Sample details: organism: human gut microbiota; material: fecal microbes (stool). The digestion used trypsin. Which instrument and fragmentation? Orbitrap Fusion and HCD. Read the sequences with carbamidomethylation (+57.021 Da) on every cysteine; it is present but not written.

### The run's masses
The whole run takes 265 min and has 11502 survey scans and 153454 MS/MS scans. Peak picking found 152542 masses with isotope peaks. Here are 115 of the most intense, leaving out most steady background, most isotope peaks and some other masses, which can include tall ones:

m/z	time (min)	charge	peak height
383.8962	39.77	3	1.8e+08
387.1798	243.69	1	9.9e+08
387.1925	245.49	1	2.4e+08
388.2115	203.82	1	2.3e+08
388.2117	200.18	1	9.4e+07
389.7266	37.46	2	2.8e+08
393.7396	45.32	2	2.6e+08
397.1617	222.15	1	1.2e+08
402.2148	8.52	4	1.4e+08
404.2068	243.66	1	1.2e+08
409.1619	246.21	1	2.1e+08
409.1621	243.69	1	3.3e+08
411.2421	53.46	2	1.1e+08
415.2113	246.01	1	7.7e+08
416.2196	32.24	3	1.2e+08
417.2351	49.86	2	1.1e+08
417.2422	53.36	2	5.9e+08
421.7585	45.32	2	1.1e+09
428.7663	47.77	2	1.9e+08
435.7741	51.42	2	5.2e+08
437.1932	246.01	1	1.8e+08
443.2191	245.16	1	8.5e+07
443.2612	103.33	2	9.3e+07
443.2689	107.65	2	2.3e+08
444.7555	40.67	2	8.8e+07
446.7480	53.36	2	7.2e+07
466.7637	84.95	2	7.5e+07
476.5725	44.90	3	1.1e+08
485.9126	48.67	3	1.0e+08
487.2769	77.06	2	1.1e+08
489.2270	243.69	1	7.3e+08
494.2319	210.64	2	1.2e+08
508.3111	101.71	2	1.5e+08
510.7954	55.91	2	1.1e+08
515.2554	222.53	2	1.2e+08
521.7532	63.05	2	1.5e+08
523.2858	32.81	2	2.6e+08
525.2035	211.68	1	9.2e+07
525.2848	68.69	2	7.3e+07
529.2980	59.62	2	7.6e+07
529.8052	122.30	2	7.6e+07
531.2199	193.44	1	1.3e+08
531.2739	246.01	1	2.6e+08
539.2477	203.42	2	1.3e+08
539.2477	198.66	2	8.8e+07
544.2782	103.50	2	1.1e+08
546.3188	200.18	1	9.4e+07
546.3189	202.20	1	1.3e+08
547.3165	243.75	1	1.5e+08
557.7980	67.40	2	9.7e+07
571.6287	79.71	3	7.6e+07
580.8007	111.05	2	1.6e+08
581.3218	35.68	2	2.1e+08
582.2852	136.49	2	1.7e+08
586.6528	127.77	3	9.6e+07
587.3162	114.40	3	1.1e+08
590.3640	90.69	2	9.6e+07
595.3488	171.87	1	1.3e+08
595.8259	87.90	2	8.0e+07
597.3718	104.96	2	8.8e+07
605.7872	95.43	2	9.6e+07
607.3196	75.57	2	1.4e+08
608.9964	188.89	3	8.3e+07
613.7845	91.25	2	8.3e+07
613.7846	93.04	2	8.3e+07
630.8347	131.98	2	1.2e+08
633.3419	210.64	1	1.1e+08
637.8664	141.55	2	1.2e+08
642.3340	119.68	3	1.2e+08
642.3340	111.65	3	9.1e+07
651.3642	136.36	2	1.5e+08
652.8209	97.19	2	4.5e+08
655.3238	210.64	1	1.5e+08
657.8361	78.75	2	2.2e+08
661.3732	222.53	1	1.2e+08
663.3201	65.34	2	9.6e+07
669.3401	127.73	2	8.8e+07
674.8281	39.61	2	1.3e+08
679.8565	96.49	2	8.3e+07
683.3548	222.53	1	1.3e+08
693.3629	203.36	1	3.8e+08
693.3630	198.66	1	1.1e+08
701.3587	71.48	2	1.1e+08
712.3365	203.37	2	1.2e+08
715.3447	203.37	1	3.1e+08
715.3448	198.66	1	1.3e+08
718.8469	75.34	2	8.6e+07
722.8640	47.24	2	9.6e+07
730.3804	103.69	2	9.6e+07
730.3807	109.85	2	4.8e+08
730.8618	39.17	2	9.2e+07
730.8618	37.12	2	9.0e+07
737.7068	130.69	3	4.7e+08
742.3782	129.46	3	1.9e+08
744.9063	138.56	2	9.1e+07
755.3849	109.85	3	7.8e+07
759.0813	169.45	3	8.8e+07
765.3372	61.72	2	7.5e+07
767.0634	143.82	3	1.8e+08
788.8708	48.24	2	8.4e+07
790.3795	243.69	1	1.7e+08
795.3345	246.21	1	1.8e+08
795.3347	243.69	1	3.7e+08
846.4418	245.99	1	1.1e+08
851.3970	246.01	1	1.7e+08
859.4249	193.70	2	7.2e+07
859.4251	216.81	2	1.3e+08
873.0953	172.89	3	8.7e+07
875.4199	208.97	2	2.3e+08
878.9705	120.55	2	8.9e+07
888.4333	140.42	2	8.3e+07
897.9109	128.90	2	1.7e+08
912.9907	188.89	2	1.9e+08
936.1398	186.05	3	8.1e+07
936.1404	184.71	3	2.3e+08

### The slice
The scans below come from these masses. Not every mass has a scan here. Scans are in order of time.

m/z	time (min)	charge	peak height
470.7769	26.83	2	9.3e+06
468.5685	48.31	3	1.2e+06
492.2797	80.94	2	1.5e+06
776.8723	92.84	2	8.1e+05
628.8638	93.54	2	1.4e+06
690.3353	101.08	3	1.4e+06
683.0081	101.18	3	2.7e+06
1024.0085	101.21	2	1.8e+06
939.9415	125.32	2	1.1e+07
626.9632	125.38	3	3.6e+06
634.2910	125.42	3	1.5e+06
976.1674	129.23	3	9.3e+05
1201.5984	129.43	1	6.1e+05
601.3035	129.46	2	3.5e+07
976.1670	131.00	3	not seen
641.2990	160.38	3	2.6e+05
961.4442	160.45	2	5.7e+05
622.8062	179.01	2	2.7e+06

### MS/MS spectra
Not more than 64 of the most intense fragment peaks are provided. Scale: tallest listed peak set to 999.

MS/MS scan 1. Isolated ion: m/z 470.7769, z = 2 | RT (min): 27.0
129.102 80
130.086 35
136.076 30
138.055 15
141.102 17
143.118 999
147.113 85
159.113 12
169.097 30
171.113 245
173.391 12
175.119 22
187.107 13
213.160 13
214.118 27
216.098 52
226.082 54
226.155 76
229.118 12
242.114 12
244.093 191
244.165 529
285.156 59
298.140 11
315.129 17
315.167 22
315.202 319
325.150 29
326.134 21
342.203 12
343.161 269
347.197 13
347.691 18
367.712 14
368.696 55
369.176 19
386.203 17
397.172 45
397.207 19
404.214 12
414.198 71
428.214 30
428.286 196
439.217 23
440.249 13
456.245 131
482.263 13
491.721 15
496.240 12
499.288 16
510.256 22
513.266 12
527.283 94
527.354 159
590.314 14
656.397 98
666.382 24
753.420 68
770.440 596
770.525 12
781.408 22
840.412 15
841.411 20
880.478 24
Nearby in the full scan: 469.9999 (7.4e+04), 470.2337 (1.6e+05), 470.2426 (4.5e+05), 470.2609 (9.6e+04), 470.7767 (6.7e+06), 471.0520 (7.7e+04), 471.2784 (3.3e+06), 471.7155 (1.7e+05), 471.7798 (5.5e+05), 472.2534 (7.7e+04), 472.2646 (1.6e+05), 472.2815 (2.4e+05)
Peak annotations:
  147.11 y1
  244.17 y2
  315.20 y3
  428.29 y4
  527.35 y5
  656.40 y6
  770.44 y7
  171.11 b2
  285.16 b3
  414.20 b4
  513.27 b5
  129.10 y1-18
  130.09 y1-17
  226.16 y2-18
  753.42 y7-17
  397.17 b4-17
  496.24 b5-17
  143.12 a2
  386.20 a4
  141.10 internal-AP-28
  169.10 internal-AP
  213.16 internal-VI
  214.12 internal-VN
  216.10 internal-NE-28
  226.08 internal-NE-18
  229.12 internal-EV
  244.09 internal-NE
  325.15 internal-VNE-18
  342.20 internal-EVI
  343.16 internal-VNE
  456.25 internal-NEVI
Proposed peptide: AVNEVIAPK
Assignment confidence: firm
Other possibilities: none

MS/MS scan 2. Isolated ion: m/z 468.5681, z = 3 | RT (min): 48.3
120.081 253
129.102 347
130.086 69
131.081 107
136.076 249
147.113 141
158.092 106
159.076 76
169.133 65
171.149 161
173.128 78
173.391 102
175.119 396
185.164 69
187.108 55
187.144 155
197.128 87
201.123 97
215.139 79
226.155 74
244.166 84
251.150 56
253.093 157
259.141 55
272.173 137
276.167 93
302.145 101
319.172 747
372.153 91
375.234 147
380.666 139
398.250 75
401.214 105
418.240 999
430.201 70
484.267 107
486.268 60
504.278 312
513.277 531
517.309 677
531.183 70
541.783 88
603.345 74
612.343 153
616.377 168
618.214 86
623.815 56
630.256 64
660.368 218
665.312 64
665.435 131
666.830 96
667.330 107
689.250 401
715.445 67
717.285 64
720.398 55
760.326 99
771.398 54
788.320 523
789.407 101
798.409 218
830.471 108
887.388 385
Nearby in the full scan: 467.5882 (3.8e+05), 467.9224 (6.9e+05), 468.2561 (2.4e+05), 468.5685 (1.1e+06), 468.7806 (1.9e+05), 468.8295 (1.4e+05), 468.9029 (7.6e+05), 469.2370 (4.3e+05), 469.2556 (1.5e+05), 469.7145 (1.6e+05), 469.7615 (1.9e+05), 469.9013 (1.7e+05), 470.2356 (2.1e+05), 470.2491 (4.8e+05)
Peak annotations:
  175.12 y1
  319.17 y3
  418.24 y4
  517.31 y5
  616.38 y6
  715.45 y7
  830.47 y8
  484.27 y9^2+
  541.78 y10^2+
  666.83 y12^2+
  159.08 b2
  689.25 b6
  788.32 b7
  887.39 b8
  158.09 y1-17
  302.15 y3-17
  401.21 y4-17
  131.08 a2
  760.33 a7
  253.09 internal-DH
  531.18 internal-YDHD
  136.08 immonium Y
  667.33 y12^2+ iso1
Proposed peptide: ASYDHDVVVVGSR
Assignment confidence: firm
Other possibilities: none

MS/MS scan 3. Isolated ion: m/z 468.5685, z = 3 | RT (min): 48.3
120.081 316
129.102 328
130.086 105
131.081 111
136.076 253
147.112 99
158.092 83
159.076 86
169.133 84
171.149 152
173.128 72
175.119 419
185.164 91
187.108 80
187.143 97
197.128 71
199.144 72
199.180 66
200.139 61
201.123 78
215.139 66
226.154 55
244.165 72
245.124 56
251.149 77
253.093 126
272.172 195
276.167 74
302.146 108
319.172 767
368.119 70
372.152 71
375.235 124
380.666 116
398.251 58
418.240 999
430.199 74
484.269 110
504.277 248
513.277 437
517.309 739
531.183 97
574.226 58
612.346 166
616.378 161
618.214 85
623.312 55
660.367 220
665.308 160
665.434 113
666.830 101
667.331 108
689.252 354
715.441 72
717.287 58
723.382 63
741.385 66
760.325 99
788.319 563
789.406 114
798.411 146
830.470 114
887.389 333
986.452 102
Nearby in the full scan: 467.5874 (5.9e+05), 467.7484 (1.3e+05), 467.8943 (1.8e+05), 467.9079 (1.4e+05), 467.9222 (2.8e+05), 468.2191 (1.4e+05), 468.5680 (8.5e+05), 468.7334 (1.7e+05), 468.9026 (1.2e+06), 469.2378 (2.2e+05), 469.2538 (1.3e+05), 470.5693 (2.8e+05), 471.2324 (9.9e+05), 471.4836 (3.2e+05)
Same precursor as scan 2 and at about the same time. The peaks in common include scan 2's y3, y4, y5, y6, y7, y8, y9^2+ and y12^2+.
Peak annotations:
  175.12 y1
  319.17 y3
  418.24 y4
  517.31 y5
  616.38 y6
  715.44 y7
  830.47 y8
  484.27 y9^2+
  623.31 y11^2+
  666.83 y12^2+
  159.08 b2
  574.23 b5
  689.25 b6
  788.32 b7
  887.39 b8
  986.45 b9
  158.09 y1-17
  245.12 y2-17
  302.15 y3-17
  131.08 a2
  760.33 a7
  171.15 internal-VV-28
  199.14 internal-VV
  253.09 internal-DH
  368.12 internal-DHD
  531.18 internal-YDHD
  136.08 immonium Y
  667.33 y12^2+ iso1
Proposed peptide: ASYDHDVVVVGSR
Assignment confidence: firm
Other possibilities: none

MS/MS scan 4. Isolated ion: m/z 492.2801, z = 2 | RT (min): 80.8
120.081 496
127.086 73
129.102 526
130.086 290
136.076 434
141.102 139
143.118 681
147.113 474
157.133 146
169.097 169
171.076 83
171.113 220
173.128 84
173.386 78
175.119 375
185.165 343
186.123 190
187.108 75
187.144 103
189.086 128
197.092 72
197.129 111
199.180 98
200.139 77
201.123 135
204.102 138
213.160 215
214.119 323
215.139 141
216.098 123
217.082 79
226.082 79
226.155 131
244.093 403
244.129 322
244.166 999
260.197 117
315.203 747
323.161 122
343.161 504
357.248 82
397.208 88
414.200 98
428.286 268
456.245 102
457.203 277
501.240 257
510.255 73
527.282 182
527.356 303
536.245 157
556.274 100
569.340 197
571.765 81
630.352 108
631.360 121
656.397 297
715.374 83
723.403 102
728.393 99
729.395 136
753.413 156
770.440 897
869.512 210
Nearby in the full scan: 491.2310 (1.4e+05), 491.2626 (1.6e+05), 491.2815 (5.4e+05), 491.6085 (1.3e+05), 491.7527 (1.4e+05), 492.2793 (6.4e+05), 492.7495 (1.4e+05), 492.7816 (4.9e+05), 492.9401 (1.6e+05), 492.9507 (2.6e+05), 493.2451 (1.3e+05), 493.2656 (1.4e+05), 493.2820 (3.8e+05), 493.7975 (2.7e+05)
Against scan 1, the neutral mass is about 43.01 Da heavier. The peaks in common include scan 1's y1, y2, y3, y4, y5, y6 and y7. Shifted by that mass: scan 1's b2 to 214.12, b4 to 457.20, b5 to 556.27.
Peak annotations:
  147.11 y1
  244.17 y2
  315.20 y3
  428.29 y4
  527.36 y5
  656.40 y6
  770.44 y7
  869.51 y8
  214.12 b2
  457.20 b4
  556.27 b5
  129.10 y1-18
  130.09 y1-17
  226.16 y2-18
  753.41 y7-17
  186.12 a2
  343.16 internal-VNE
  456.25 internal-NEVI
Proposed peptide: [Carbamyl]-AVNEVIAPK
Assignment confidence: good
Other possibilities: none

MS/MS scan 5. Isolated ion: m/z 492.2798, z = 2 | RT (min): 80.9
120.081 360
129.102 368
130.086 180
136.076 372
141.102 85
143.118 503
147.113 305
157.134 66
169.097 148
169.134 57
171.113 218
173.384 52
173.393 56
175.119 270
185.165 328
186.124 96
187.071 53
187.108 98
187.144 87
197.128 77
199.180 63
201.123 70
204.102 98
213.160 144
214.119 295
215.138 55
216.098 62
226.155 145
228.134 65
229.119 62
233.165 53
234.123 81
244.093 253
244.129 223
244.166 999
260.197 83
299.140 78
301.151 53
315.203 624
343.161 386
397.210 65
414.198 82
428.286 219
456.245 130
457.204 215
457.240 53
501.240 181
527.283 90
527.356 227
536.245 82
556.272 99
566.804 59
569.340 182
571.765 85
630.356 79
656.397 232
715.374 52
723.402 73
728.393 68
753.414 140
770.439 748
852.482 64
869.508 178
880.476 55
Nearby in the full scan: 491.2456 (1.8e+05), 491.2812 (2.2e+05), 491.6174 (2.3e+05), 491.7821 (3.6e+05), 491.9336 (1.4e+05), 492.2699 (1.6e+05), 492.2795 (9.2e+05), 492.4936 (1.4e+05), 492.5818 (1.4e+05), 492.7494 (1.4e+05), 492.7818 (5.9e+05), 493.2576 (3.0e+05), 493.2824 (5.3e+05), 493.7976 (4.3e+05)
Same precursor as scan 4 and at about the same time. Recurring here: that scan's y1, y2, y3, y4, y5, y6, y7 and y8.
Peak annotations:
  147.11 y1
  244.17 y2
  315.20 y3
  428.29 y4
  527.36 y5
  656.40 y6
  770.44 y7
  869.51 y8
  214.12 b2
  457.20 b4
  556.27 b5
  129.10 y1-18
  130.09 y1-17
  226.16 y2-18
  753.41 y7-17
  852.48 y8-17
  186.12 a2
  141.10 internal-AP-28
  169.10 internal-AP
  185.17 internal-VI-28
  201.12 internal-EV-28
  213.16 internal-VI
  216.10 internal-NE-28
  229.12 internal-EV
  244.09 internal-NE
  343.16 internal-VNE
  456.25 internal-NEVI
Proposed peptide: [Carbamyl]-AVNEVIAPK
Assignment confidence: good
Other possibilities: none

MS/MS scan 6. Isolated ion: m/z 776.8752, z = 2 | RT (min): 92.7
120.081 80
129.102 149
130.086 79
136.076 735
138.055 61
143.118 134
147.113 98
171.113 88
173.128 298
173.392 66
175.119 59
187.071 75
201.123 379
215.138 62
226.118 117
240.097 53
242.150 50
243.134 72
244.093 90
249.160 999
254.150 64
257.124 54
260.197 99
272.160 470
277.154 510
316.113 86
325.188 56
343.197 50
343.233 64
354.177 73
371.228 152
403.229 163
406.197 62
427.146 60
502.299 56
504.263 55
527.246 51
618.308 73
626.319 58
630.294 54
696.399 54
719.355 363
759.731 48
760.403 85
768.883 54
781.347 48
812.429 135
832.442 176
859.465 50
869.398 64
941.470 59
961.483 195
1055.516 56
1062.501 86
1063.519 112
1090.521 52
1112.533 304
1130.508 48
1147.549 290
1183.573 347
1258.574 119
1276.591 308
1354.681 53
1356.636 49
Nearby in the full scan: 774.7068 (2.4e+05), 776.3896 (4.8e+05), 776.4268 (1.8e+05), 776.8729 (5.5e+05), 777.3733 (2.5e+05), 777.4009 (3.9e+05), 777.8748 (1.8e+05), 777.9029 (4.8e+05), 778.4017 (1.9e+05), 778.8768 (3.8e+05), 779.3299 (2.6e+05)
Peak annotations:
  147.11 y1
  260.20 y2
  504.26 y4
  618.31 y5
  719.36 y6
  832.44 y7
  961.48 y8
  1090.52 y9
  1147.55 y10
  1276.59 y11
  277.15 b2
  406.20 b3
  129.10 y1-18
  130.09 y1-17
  371.23 y3-18
  1258.57 y11-18
  249.16 a2
  187.07 internal-EG
  215.14 internal-IT
  243.13 internal-LE
  316.11 internal-EGE
  136.08 immonium Y
Proposed peptide: YLEGEEITNDELK
Assignment confidence: firm
Other possibilities: none

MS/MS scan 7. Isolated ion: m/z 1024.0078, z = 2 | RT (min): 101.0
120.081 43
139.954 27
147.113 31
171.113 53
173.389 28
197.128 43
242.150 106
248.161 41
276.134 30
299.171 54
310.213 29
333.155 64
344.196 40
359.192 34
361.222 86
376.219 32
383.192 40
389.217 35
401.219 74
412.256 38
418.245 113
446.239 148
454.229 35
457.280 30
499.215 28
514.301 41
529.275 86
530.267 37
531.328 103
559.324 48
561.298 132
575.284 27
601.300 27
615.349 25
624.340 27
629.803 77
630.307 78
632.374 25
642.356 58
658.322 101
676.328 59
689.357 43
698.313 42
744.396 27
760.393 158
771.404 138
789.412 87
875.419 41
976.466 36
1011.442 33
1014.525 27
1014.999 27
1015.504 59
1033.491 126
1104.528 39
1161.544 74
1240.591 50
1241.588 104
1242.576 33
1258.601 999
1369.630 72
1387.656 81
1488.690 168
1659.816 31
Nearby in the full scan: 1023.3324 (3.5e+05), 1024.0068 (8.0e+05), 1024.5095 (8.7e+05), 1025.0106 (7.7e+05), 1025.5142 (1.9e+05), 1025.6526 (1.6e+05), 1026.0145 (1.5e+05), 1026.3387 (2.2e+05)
Peak annotations:
  147.11 y1
  248.16 y2
  376.22 y3
  561.30 y5
  689.36 y6
  760.39 y7
  875.42 y8
  976.47 y9
  1033.49 y10
  1104.53 y11
  1161.54 y12
  1258.60 y13
  629.80 y13^2+
  1387.66 y14
  1488.69 y15
  171.11 b2
  242.15 b3
  389.22 b4
  446.24 b5
  559.32 b6
  789.41 b8
  1014.53 b11
  359.19 y3-17
  1240.59 y13-18
  1369.63 y14-18
  642.36 b7-18
  771.40 b8-18
  361.22 a4
  418.25 a5
  531.33 a6
  1015.00 precursor-18^2+
  276.13 internal-GAF
  333.16 internal-GAFG
  499.22 internal-PGAGTD
  120.08 immonium F
  630.31 y13^2+ iso1
  1015.50 precursor-18^2+ iso1
Proposed peptide: LGAFGLTEPGAGTDAQGQQTK
Assignment confidence: firm
Other possibilities: none

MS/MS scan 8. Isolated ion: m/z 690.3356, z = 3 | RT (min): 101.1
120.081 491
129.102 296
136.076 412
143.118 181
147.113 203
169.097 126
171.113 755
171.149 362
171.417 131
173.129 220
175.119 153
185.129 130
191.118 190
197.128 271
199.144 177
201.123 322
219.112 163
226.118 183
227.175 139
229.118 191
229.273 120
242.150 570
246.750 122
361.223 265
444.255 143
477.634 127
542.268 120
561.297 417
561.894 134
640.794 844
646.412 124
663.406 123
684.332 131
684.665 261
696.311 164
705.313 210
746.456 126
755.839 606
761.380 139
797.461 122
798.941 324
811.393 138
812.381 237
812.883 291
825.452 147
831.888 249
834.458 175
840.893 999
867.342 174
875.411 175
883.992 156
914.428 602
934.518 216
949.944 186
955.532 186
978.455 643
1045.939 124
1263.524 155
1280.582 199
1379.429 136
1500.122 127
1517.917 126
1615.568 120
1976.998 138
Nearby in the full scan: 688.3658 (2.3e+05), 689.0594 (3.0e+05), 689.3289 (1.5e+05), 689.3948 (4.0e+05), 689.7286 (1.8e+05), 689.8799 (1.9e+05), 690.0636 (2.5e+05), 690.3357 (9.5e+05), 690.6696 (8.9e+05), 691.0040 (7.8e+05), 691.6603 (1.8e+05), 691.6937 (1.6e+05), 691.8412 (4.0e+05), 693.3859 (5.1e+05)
Relative to scan 7, the neutral mass is about 21.98 Da heavier. The peaks in common include scan 7's b2, b3, y1 and y5. Shifted by that mass, divided by the ion's charge: that scan's y13 to 1280.58, y13^2+ to 640.79.
Peak annotations:
  147.11 y1
  561.30 y5
  1280.58 y13
  640.79 y13^2+
  705.31 y14^2+
  755.84 y15^2+
  812.38 y16^2+
  840.89 y17^2+
  914.43 y18^2+
  949.94 y19^2+
  978.46 y20^2+
  171.11 b2
  242.15 b3
  129.10 y1-18
  696.31 y14-18^2+
  831.89 y17-18^2+
  143.12 a2
  684.33 precursor-18^3+
  684.67 precursor-17^3+
  191.12 internal-AF-28
  219.11 internal-AF
  226.12 internal-PGA
  120.08 immonium F
  812.88 y16^2+ iso1
Proposed peptide: LGAFGLTEPGAGTDAQGQQTK with a sodium ion in place of a proton (+21.982 Da) (unlocalised)
Assignment confidence: good
Other possibilities: none

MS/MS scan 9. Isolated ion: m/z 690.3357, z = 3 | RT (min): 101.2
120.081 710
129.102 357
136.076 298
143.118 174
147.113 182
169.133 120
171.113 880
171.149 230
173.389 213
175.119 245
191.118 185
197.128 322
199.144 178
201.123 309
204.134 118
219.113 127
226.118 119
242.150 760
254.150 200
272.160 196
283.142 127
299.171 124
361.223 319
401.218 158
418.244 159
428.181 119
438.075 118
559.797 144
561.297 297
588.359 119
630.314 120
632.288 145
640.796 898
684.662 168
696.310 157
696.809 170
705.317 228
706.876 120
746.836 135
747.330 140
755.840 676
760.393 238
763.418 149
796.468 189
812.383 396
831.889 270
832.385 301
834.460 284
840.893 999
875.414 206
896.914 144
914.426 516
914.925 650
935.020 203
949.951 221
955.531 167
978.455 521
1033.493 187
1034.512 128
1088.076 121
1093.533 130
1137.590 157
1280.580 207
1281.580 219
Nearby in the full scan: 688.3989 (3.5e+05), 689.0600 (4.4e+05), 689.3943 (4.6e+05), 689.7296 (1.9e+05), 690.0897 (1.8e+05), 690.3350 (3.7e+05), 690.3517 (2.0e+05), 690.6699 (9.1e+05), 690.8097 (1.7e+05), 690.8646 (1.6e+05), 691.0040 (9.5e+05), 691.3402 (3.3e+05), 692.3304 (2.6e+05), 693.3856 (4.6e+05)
Peak annotations: -
Proposed peptide: no confident match

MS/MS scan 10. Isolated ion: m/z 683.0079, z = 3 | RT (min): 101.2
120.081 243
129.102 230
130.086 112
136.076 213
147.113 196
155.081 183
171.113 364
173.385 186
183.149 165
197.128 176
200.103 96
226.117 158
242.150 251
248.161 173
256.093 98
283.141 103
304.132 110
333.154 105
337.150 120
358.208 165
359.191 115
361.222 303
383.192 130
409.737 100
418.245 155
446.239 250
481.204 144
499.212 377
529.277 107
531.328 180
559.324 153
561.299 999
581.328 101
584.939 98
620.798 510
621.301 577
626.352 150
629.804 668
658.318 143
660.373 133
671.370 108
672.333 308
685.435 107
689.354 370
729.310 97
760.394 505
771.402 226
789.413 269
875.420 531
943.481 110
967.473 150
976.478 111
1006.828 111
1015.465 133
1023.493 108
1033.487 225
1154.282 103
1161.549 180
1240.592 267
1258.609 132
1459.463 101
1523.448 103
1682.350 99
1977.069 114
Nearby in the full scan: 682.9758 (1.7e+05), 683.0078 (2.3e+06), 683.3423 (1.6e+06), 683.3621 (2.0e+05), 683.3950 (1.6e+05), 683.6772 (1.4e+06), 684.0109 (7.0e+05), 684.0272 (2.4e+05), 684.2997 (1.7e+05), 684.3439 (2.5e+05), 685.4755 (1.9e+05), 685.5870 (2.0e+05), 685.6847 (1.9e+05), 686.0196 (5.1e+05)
The same neutral mass as scan 7, at another charge and at about the same time. Shared peaks include that scan's y6, y7, y8, y9, y10, y12, y13 and y13^2+.
Peak annotations:
  147.11 y1
  248.16 y2
  561.30 y5
  689.35 y6
  760.39 y7
  875.42 y8
  976.48 y9
  1033.49 y10
  1161.55 y12
  1258.61 y13
  629.80 y13^2+
  967.47 y20^2+
  171.11 b2
  242.15 b3
  446.24 b5
  559.32 b6
  660.37 b7
  789.41 b8
  943.48 b10
  129.10 y1-18
  130.09 y1-17
  358.21 y3-18
  359.19 y3-17
  672.33 y6-17
  1240.59 y13-18
  620.80 y13-18^2+
  771.40 b8-18
  418.25 a5
  531.33 a6
  155.08 internal-PG
  200.10 internal-AQ
  226.12 internal-PGA
  283.14 internal-PGAG
  333.15 internal-GAFG
  499.21 internal-PGAGTD
  120.08 immonium F
  621.30 y13-18^2+ iso1
Proposed peptide: LGAFGLTEPGAGTDAQGQQTK
Assignment confidence: firm
Other possibilities: none

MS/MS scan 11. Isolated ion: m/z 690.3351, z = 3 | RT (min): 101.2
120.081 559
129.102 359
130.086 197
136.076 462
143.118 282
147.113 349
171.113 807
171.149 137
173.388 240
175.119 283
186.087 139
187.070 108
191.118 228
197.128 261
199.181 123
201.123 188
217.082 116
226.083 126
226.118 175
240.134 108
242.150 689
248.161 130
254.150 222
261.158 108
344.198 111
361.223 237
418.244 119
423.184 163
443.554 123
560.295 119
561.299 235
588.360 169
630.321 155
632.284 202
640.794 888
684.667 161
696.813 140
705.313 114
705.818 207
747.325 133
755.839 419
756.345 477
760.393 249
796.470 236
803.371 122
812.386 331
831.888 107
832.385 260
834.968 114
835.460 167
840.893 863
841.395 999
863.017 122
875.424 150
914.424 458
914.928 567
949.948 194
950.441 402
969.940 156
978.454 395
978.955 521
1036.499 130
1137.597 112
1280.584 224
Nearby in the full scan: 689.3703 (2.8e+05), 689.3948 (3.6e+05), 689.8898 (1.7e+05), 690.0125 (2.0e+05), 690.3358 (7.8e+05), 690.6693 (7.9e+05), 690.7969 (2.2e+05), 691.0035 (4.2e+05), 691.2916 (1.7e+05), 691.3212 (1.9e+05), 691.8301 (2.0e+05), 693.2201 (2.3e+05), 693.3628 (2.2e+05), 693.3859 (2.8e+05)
The same neutral mass and time as scan 8, whose y13^2+, y14^2+, y15^2+, y16^2+, y17^2+, y18^2+, y19^2+ and y20^2+ recur. So this is probably the same peptide, although on its own this scan gives no match.
Peak annotations: -
Proposed peptide: no confident match

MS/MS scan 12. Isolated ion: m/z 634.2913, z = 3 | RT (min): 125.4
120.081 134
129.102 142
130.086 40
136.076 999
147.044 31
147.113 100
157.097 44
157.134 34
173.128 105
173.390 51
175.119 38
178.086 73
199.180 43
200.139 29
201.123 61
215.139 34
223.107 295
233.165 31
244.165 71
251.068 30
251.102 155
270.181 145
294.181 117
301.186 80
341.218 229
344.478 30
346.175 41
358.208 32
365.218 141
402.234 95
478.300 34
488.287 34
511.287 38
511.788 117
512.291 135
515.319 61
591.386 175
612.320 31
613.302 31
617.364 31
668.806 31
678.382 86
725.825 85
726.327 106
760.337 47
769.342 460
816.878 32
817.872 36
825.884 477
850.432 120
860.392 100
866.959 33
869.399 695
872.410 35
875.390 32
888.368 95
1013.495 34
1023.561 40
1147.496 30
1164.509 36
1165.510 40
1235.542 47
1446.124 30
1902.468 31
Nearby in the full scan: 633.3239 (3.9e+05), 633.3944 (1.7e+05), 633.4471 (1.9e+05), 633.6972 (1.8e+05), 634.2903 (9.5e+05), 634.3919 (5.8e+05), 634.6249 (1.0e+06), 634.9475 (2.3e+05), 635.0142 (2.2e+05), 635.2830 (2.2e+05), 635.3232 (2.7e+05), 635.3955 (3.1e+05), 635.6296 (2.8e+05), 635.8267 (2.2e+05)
Peak annotations:
  147.11 y1
  244.17 y2
  301.19 y3
  402.23 y4
  515.32 y5
  678.38 y6
  850.43 y8
  1013.50 y9
  1164.51 y10
  1235.54 y11
  668.81 y12^2+
  725.83 y13^2+
  769.34 y14^2+
  825.88 y15^2+
  869.40 y16^2+
  251.10 b2
  888.37 b8
  129.10 y1-18
  130.09 y1-17
  1147.50 y10-17
  760.34 y14-18^2+
  816.88 y15-18^2+
  860.39 y16-18^2+
  346.18 b3-18
  223.11 a2
  173.13 internal-SI-28
  201.12 internal-SI
  215.14 internal-IT
  136.08 immonium Y
  726.33 y13^2+ iso1
  1165.51 y10 iso1
Proposed peptide: YSISNTAEYGDYITGPK, carrying a sodium ion in place of a proton (+21.982 Da) at an undetermined site
Assignment confidence: good
Other possibilities: none

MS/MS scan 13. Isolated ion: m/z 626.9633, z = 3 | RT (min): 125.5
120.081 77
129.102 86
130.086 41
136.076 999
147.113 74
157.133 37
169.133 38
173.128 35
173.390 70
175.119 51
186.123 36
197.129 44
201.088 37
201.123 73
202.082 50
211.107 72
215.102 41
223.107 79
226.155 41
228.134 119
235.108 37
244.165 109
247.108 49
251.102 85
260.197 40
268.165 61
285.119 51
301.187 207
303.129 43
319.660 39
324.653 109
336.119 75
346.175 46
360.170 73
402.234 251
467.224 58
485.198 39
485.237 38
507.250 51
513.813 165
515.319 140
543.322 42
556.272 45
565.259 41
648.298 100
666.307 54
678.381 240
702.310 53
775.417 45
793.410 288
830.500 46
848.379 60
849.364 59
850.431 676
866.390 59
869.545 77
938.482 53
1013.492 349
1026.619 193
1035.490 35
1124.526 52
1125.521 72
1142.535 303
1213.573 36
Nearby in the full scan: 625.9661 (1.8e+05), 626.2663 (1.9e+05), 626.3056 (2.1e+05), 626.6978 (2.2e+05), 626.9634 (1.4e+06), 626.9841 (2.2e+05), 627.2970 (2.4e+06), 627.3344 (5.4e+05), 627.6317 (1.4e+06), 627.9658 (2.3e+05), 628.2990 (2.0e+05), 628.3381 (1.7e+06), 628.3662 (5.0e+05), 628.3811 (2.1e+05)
Against scan 12, the neutral mass is about 21.98 Da lighter. Shared peaks include that scan's y1, y2, y3, y4, y5, y6, y8 and y9. Moved by the same mass: that scan's b8 to 866.39, y10 to 1142.54, y11 to 1213.57.
Peak annotations:
  147.11 y1
  244.17 y2
  301.19 y3
  402.23 y4
  515.32 y5
  678.38 y6
  793.41 y7
  850.43 y8
  1013.49 y9
  507.25 y9^2+
  1142.54 y10
  1213.57 y11
  251.10 b2
  565.26 b5
  666.31 b6
  866.39 b8
  129.10 y1-18
  130.09 y1-17
  226.16 y2-18
  1124.53 y10-18
  346.18 b3-18
  648.30 b6-18
  848.38 b8-18
  849.36 b8-17
  223.11 a2
  173.13 internal-SI-28
  201.09 internal-AE
  201.12 internal-SI
  202.08 internal-SN
  285.12 internal-SNT-18
  303.13 internal-SNT
  336.12 internal-YGD
  136.08 immonium Y
  1125.52 y10-18 iso1
Proposed peptide: YSISNTAEYGDYITGPK
Assignment confidence: firm
Other possibilities: none

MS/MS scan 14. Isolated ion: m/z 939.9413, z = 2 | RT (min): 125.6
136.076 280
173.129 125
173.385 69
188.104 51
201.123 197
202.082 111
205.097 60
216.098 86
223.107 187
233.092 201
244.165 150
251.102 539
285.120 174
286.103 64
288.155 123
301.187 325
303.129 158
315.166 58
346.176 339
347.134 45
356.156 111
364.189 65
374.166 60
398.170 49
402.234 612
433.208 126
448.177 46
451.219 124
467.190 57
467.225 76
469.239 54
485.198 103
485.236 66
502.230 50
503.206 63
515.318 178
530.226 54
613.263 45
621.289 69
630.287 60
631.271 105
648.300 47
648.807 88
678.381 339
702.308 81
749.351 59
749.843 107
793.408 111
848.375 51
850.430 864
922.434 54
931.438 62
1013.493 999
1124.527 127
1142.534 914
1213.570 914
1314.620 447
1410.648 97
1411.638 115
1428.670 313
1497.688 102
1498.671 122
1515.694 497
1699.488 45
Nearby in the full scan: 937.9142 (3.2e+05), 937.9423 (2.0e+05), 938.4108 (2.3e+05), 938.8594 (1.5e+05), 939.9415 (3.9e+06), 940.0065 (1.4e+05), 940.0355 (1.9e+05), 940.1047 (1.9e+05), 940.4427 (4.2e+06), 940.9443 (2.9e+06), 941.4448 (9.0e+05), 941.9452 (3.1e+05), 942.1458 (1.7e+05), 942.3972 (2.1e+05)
The same neutral mass as scan 13, at another charge and at about the same time. Recurring here: scan 13's y4, y5, y6, y7, y8, y9, y10 and y11.
Peak annotations:
  244.17 y2
  301.19 y3
  402.23 y4
  515.32 y5
  678.38 y6
  793.41 y7
  850.43 y8
  1013.49 y9
  1142.53 y10
  1213.57 y11
  1314.62 y12
  1428.67 y13
  1515.69 y14
  251.10 b2
  364.19 b3
  451.22 b4
  1124.53 y10-18
  648.81 y12-18^2+
  1410.65 y13-18
  1411.64 y13-17
  1497.69 y14-18
  1498.67 y14-17
  749.35 y14-18^2+
  749.84 y14-17^2+
  233.09 b2-18
  346.18 b3-18
  433.21 b4-18
  648.30 b6-18
  848.38 b8-18
  223.11 a2
  173.13 internal-SI-28
  188.10 internal-NT-28
  201.12 internal-SI
  202.08 internal-SN
  216.10 internal-NT
  285.12 internal-SNT-18
  288.16 internal-SIS
  303.13 internal-SNT
  315.17 internal-ISN
  374.17 internal-SNTA
  136.08 immonium Y
Proposed peptide: YSISNTAEYGDYITGPK
Assignment confidence: firm
Other possibilities: none

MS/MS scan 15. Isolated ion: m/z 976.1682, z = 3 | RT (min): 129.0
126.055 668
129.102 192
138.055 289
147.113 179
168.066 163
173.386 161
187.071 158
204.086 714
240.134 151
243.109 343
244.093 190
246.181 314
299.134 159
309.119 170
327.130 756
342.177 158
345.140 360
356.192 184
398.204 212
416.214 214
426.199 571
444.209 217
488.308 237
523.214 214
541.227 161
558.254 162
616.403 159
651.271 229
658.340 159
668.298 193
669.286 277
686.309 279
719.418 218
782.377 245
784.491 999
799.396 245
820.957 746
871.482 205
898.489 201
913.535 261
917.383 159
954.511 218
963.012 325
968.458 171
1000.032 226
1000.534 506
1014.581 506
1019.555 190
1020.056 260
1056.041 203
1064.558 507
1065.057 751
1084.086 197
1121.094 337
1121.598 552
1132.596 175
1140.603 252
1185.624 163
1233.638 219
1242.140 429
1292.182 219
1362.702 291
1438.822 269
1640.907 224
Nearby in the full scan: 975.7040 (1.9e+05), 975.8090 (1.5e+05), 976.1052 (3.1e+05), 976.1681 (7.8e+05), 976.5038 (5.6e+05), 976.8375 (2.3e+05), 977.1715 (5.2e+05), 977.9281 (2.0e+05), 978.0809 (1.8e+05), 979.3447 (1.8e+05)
Peak annotations:
  147.11 y1
  246.18 y2
  488.31 y4
  616.40 y5
  784.49 y7
  913.54 y8
  1014.58 y9
  1640.91 y13
  820.96 y13^2+
  871.48 y14^2+
  1000.03 y17^2+
  1064.56 y18^2+
  1121.09 y19^2+
  1242.14 y21^2+
  187.07 b2
  244.09 b3
  345.14 b4
  444.21 b5
  558.25 b6
  686.31 b7
  799.40 b8
  129.10 y1-18
  898.49 y15-17^2+
  963.01 y16-17^2+
  1056.04 y18-17^2+
  1233.64 y21-17^2+
  327.13 b4-18
  426.20 b5-18
  541.23 b6-17
  668.30 b7-18
  669.29 b7-17
  416.21 a5
  243.11 internal-NQ
  342.18 internal-VNQ
  356.19 internal-NQI
  1000.53 y17^2+ iso1
  1065.06 y18^2+ iso1
  1121.60 y19^2+ iso1
Proposed peptide: ADGTVNQIEGEATPVN[HexNAc]LTEPAKLEVK
Assignment confidence: good
Other possibilities: none

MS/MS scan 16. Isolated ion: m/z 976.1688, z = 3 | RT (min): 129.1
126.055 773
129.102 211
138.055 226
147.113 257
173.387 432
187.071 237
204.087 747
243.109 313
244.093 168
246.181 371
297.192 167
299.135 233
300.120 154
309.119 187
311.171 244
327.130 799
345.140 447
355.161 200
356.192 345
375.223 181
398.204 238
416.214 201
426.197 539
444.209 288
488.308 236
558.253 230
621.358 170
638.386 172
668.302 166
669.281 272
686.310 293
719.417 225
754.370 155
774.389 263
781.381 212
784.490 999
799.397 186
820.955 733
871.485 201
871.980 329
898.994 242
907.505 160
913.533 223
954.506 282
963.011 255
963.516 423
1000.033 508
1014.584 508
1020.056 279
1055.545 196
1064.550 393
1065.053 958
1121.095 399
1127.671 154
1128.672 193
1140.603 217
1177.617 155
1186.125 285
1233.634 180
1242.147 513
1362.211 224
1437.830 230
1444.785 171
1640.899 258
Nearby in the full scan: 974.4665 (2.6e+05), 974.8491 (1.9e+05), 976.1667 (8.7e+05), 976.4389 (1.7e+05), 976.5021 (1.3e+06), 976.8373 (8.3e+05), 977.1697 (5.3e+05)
The same precursor as scan 15 and at about the same time. The peaks in common include scan 15's y9, y13, y13^2+, y14^2+, y17^2+, y18^2+, y19^2+ and y21^2+.
Peak annotations:
  147.11 y1
  246.18 y2
  375.22 y3
  488.31 y4
  784.49 y7
  913.53 y8
  1014.58 y9
  1127.67 y10
  1444.79 y11
  1640.90 y13
  820.96 y13^2+
  871.49 y14^2+
  1000.03 y17^2+
  1064.55 y18^2+
  1121.10 y19^2+
  1242.15 y21^2+
  187.07 b2
  244.09 b3
  345.14 b4
  444.21 b5
  558.25 b6
  686.31 b7
  799.40 b8
  129.10 y1-18
  963.01 y16-17^2+
  1055.55 y18-18^2+
  1233.63 y21-17^2+
  1362.21 y24-17^2+
  327.13 b4-18
  426.20 b5-18
  668.30 b7-18
  669.28 b7-17
  781.38 b8-18
  416.21 a5
  243.11 internal-NQ
  297.19 internal-PAK
  356.19 internal-NQI
  638.39 internal-PAKLEV
  871.98 y14^2+ iso1
  963.52 y16-17^2+ iso1
  1065.05 y18^2+ iso1
  1128.67 y10 iso1
Proposed peptide: ADGTVNQIEGEATPVN[HexNAc]LTEPAKLEVK
Assignment confidence: fair
Other possibilities: ADGTVNQIEGEAT[HexNAc]PVNLTEPAKLEVK (speculative)
Same sequence; the site is what is uncertain.

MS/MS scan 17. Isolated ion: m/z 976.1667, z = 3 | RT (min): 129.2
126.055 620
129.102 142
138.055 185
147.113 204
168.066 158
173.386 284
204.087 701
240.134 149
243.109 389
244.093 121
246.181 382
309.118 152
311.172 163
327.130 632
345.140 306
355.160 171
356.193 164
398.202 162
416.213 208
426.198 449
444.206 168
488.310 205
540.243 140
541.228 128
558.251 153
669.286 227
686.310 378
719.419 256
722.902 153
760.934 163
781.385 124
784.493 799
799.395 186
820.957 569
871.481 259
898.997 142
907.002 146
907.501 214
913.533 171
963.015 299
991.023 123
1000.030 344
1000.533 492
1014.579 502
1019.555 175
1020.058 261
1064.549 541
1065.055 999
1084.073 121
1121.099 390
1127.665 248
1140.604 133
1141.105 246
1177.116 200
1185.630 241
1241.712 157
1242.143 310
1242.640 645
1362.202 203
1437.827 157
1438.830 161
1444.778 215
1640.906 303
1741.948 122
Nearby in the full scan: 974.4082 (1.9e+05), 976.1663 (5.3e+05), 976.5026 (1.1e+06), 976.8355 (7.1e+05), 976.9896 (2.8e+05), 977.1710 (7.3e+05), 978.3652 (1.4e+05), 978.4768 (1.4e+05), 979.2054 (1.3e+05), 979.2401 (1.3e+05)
Same precursor as scan 15 and at about the same time. The peaks in common include that scan's y9, y13, y13^2+, y14^2+, y17^2+, y18^2+, y19^2+ and y21^2+.
Peak annotations:
  147.11 y1
  246.18 y2
  488.31 y4
  784.49 y7
  913.53 y8
  1014.58 y9
  1127.67 y10
  1444.78 y11
  722.90 y11^2+
  1640.91 y13
  820.96 y13^2+
  1741.95 y14
  871.48 y14^2+
  907.00 y15^2+
  1000.03 y17^2+
  1064.55 y18^2+
  1121.10 y19^2+
  1242.14 y21^2+
  244.09 b3
  345.14 b4
  444.21 b5
  558.25 b6
  686.31 b7
  799.40 b8
  129.10 y1-18
  963.02 y16-17^2+
  991.02 y17-18^2+
  1362.20 y24-17^2+
  327.13 b4-18
  426.20 b5-18
  540.24 b6-18
  541.23 b6-17
  669.29 b7-17
  781.39 b8-18
  416.21 a5
  243.11 internal-NQ
  356.19 internal-NQI
  907.50 y15^2+ iso1
  1000.53 y17^2+ iso1
  1065.06 y18^2+ iso1
  1242.64 y21^2+ iso1
Proposed peptide: ADGTVNQIEGEATPVN[HexNAc]LTEPAKLEVK
Assignment confidence: fair
Other possibilities: ADGTVNQIEGEAT[HexNAc]PVNLTEPAKLEVK (speculative)
Same sequence; the site is what is uncertain.

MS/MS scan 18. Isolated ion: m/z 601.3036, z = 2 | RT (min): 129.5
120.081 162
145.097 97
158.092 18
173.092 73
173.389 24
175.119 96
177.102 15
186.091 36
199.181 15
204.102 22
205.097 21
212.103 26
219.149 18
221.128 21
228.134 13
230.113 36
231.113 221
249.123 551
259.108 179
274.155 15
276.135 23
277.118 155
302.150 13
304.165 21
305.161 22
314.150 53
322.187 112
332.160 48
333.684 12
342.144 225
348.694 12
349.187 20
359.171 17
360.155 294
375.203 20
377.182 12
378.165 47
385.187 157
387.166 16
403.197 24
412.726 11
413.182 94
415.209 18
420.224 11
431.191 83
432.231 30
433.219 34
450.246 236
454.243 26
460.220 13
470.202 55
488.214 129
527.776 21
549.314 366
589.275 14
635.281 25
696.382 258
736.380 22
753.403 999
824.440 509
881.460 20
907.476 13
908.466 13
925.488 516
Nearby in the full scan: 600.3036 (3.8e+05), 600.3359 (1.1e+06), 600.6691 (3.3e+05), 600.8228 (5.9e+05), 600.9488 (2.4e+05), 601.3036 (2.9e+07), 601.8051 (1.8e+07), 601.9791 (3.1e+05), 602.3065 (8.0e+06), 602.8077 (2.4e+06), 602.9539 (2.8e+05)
Peak annotations:
  175.12 y1
  322.19 y2
  450.25 y3
  549.31 y4
  696.38 y5
  348.69 y5^2+
  753.40 y6
  824.44 y7
  412.73 y7^2+
  925.49 y8
  277.12 b2
  378.17 b3
  158.09 y1-17
  305.16 y2-17
  433.22 y3-17
  736.38 y6-17
  907.48 y8-18
  908.47 y8-17
  454.24 y8-18^2+
  527.78 y9-18^2+
  259.11 b2-18
  360.16 b3-18
  431.19 b4-18
  488.21 b5-18
  635.28 b6-18
  249.12 a2
  145.10 internal-TA-28
  173.09 internal-TA
  177.10 internal-GF-28
  205.10 internal-GF
  212.10 internal-TAG-18
  228.13 internal-VQ
  230.11 internal-TAG
  276.14 internal-QF
  304.17 internal-GFV
  375.20 internal-FVQ
  377.18 internal-FTAG
  120.08 immonium F
Proposed peptide: EFTAGFVQFR
Assignment confidence: firm
Other possibilities: none

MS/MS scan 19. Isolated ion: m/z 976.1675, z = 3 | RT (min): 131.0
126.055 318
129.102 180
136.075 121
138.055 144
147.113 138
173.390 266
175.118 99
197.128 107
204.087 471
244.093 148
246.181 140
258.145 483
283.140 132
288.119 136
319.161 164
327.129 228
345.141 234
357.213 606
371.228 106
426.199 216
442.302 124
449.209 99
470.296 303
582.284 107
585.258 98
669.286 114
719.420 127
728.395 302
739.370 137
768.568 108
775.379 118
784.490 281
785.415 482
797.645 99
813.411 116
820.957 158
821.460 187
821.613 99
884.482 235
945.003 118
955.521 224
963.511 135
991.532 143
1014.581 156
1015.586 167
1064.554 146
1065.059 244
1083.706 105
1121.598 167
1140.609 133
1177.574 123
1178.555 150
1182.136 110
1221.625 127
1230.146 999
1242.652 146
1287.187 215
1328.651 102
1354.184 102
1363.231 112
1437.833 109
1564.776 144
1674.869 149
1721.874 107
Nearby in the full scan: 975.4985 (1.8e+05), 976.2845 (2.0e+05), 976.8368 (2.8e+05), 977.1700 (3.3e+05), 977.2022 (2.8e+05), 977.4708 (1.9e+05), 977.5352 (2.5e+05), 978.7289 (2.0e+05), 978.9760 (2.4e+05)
Peak annotations:
  147.11 y1
  246.18 y2
  784.49 y7
  1014.58 y9
  1437.83 y13
  719.42 y13^2+
  1064.55 y18^2+
  244.09 b3
  345.14 b4
  129.10 y1-18
  357.21 y3-18
  470.30 y4-18
  327.13 b4-18
  426.20 b5-18
  669.29 b7-17
  258.15 internal-GTV
  371.23 internal-KLE
  1015.59 y9 iso1
  1065.06 y18^2+ iso1
Proposed peptide: ADGTVNQIEGEAT[HexNAc]PVNLTEPAKLEVK
Assignment confidence: speculative
Other possibilities: ADGTVNQIEGEATPVN[HexNAc]LTEPAKLEVK (speculative)
Same sequence; the site is what is uncertain.

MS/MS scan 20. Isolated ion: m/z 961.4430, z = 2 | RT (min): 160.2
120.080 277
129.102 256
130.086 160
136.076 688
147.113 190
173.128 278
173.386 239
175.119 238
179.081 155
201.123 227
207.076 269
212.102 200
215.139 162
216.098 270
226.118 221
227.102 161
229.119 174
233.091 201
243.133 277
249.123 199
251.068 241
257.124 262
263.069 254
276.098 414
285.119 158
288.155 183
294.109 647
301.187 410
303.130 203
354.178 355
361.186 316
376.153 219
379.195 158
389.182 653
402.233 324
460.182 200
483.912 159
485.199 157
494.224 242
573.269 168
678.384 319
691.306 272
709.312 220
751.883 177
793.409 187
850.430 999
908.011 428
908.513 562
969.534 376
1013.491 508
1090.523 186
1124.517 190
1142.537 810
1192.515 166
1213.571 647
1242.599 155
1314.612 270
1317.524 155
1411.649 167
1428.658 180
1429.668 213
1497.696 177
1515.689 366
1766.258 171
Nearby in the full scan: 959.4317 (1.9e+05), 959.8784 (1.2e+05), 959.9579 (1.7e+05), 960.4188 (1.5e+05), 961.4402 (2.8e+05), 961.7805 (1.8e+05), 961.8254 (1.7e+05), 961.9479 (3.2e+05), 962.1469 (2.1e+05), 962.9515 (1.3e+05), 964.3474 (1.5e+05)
Relative to scan 13, this peptide measures about 43.00 Da heavier. Recurring here: scan 13's y3, y4, y6, y7, y8, y9, y10 and y11. Shifted by that mass: scan 13's b2 to 294.11, b6 to 709.31.
Peak annotations:
  147.11 y1
  301.19 y3
  402.23 y4
  678.38 y6
  793.41 y7
  850.43 y8
  1013.49 y9
  1142.54 y10
  1213.57 y11
  1314.61 y12
  1428.66 y13
  1515.69 y14
  207.08 b1
  294.11 b2
  494.22 b4
  709.31 b6
  129.10 y1-18
  130.09 y1-17
  1124.52 y10-18
  1411.65 y13-17
  1497.70 y14-18
  276.10 b2-18
  389.18 b3-18
  691.31 b6-18
  179.08 a1
  379.20 a3
  173.13 internal-SI-28
  201.12 internal-SI
  215.14 internal-IT
  216.10 internal-NT
  285.12 internal-SNT-18
  288.16 internal-SIS
  303.13 internal-SNT
  136.08 immonium Y
  1429.67 y13 iso1
Proposed peptide: [Carbamyl]-YSISNTAEYGDYITGPK
Assignment confidence: good
Other possibilities: none

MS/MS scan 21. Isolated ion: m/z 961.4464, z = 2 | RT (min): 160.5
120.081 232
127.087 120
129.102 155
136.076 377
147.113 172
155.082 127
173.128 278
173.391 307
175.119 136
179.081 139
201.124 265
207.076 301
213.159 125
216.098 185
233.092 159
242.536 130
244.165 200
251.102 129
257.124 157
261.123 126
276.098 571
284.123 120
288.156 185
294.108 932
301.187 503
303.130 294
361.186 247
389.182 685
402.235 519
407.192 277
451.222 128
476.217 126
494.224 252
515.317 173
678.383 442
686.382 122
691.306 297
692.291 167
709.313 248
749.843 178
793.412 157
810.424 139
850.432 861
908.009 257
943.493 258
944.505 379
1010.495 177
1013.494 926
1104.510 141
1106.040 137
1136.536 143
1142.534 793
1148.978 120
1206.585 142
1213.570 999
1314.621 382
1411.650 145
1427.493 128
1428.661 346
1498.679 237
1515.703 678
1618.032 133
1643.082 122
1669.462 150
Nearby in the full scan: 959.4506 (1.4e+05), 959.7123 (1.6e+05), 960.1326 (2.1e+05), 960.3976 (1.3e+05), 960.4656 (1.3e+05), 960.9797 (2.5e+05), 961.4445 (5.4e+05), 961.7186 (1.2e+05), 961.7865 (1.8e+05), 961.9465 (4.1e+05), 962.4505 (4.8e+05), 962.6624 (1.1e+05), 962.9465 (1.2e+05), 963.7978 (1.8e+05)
The same precursor as scan 20 and at about the same time. Shared peaks include that scan's y7, y8, y9, y10, y11, y12, y13 and y14.
Peak annotations:
  147.11 y1
  244.17 y2
  301.19 y3
  402.24 y4
  515.32 y5
  678.38 y6
  793.41 y7
  850.43 y8
  1013.49 y9
  1142.53 y10
  1213.57 y11
  1314.62 y12
  1428.66 y13
  1515.70 y14
  207.08 b1
  294.11 b2
  407.19 b3
  494.22 b4
  709.31 b6
  129.10 y1-18
  1411.65 y13-17
  1498.68 y14-17
  749.84 y14-17^2+
  276.10 b2-18
  389.18 b3-18
  476.22 b4-18
  691.31 b6-18
  692.29 b6-17
  179.08 a1
  127.09 internal-GP-28
  155.08 internal-GP
  173.13 internal-SI-28
  201.12 internal-SI
  216.10 internal-NT
  288.16 internal-SIS
  303.13 internal-SNT
  136.08 immonium Y
Proposed peptide: [Carbamyl]-YSISNTAEYGDYITGPK
Assignment confidence: fair
Other possibilities: none

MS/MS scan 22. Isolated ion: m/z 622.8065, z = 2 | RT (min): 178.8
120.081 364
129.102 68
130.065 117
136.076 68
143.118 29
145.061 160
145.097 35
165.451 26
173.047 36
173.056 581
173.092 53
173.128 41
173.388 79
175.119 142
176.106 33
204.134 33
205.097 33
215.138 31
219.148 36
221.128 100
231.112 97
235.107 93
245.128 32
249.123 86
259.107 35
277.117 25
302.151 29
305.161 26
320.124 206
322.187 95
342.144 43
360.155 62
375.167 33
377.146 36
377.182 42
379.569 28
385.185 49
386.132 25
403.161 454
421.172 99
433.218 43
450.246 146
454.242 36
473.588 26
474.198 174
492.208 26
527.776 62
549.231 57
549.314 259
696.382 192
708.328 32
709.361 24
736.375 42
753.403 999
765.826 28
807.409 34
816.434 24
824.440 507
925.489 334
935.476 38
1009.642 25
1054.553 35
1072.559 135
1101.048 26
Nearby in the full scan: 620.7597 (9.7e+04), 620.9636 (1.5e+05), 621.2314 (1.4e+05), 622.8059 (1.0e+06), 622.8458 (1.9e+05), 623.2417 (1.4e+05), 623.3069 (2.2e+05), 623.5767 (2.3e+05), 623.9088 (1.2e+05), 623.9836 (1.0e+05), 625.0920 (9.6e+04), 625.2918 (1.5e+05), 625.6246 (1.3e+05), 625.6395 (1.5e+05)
Against scan 18, this peptide measures about 43.01 Da heavier. Recurring here: scan 18's y1, y2, y3, y4, y5, y6, y7 and y8. Shifted by that mass: scan 18's b2 to 320.12, b3 to 421.17.
Peak annotations:
  175.12 y1
  322.19 y2
  450.25 y3
  549.31 y4
  696.38 y5
  753.40 y6
  824.44 y7
  925.49 y8
  1072.56 y9
  173.06 b1
  320.12 b2
  421.17 b3
  492.21 b4
  549.23 b5
  305.16 y2-17
  433.22 y3-17
  736.38 y6-17
  807.41 y7-17
  454.24 y8-18^2+
  1054.55 y9-18
  527.78 y9-18^2+
  403.16 b3-18
  474.20 b4-18
  145.06 a1
  145.10 internal-TA-28
  173.09 internal-TA
  205.10 internal-GF
  221.13 internal-FT-28
  231.11 internal-FT-18
  249.12 internal-FT
  377.18 internal-FTAG
  120.08 immonium F
Proposed peptide: [Carbamyl]-EFTAGFVQFR
Assignment confidence: good
Other possibilities: none

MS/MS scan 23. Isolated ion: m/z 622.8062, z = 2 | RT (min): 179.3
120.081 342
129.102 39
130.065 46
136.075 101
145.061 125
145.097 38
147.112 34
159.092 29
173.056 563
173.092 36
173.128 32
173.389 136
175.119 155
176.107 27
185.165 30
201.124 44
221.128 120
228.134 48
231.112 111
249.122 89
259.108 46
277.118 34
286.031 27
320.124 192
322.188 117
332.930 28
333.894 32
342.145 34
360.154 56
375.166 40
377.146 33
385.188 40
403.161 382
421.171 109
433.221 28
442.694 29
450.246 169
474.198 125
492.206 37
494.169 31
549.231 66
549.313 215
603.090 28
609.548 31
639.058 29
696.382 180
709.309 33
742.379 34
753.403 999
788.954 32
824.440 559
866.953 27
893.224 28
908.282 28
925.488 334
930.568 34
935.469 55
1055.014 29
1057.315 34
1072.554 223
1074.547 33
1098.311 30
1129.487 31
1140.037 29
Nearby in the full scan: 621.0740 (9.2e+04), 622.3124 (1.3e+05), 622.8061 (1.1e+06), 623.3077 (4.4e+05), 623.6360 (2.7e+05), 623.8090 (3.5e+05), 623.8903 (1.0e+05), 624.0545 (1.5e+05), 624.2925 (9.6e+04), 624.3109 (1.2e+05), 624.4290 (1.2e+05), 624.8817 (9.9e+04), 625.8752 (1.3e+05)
Same precursor as scan 22 and at about the same time. Shared peaks include scan 22's y2, y3, y4, y5, y6, y7, y8 and y9.
Peak annotations:
  175.12 y1
  322.19 y2
  450.25 y3
  549.31 y4
  696.38 y5
  753.40 y6
  824.44 y7
  925.49 y8
  1072.55 y9
  173.06 b1
  320.12 b2
  421.17 b3
  492.21 b4
  549.23 b5
  433.22 y3-17
  403.16 b3-18
  474.20 b4-18
  145.06 a1
  145.10 internal-TA-28
  173.09 internal-TA
  221.13 internal-FT-28
  228.13 internal-VQ
  231.11 internal-FT-18
  249.12 internal-FT
  120.08 immonium F
Proposed peptide: [Carbamyl]-EFTAGFVQFR
Assignment confidence: good
Other possibilities: none

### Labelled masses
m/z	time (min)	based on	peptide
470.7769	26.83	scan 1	AVNEVIAPK
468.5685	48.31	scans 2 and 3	ASYDHDVVVVGSR
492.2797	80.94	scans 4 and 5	[Carbamyl]-AVNEVIAPK
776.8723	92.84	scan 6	YLEGEEITNDELK
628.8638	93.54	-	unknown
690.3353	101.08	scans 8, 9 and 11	LGAFGLTEPGAGTDAQGQQTK, carrying a sodium ion in place of a proton (+21.982 Da) at an undetermined site
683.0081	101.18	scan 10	LGAFGLTEPGAGTDAQGQQTK
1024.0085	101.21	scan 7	LGAFGLTEPGAGTDAQGQQTK
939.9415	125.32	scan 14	YSISNTAEYGDYITGPK
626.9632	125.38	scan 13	YSISNTAEYGDYITGPK
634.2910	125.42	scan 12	YSISNTAEYGDYITGPK with a sodium ion in place of a proton (+21.982 Da) (unlocalised)
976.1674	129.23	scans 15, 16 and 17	ADGTVNQIEGEATPVN[HexNAc]LTEPAKLEVK
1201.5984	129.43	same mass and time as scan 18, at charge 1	EFTAGFVQFR
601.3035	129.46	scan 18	EFTAGFVQFR
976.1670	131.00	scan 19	ADGTVNQIEGEAT[HexNAc]PVNLTEPAKLEVK (only a guess)
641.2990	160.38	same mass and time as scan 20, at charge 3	[Carbamyl]-YSISNTAEYGDYITGPK
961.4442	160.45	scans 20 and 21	[Carbamyl]-YSISNTAEYGDYITGPK
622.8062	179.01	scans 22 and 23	[Carbamyl]-EFTAGFVQFR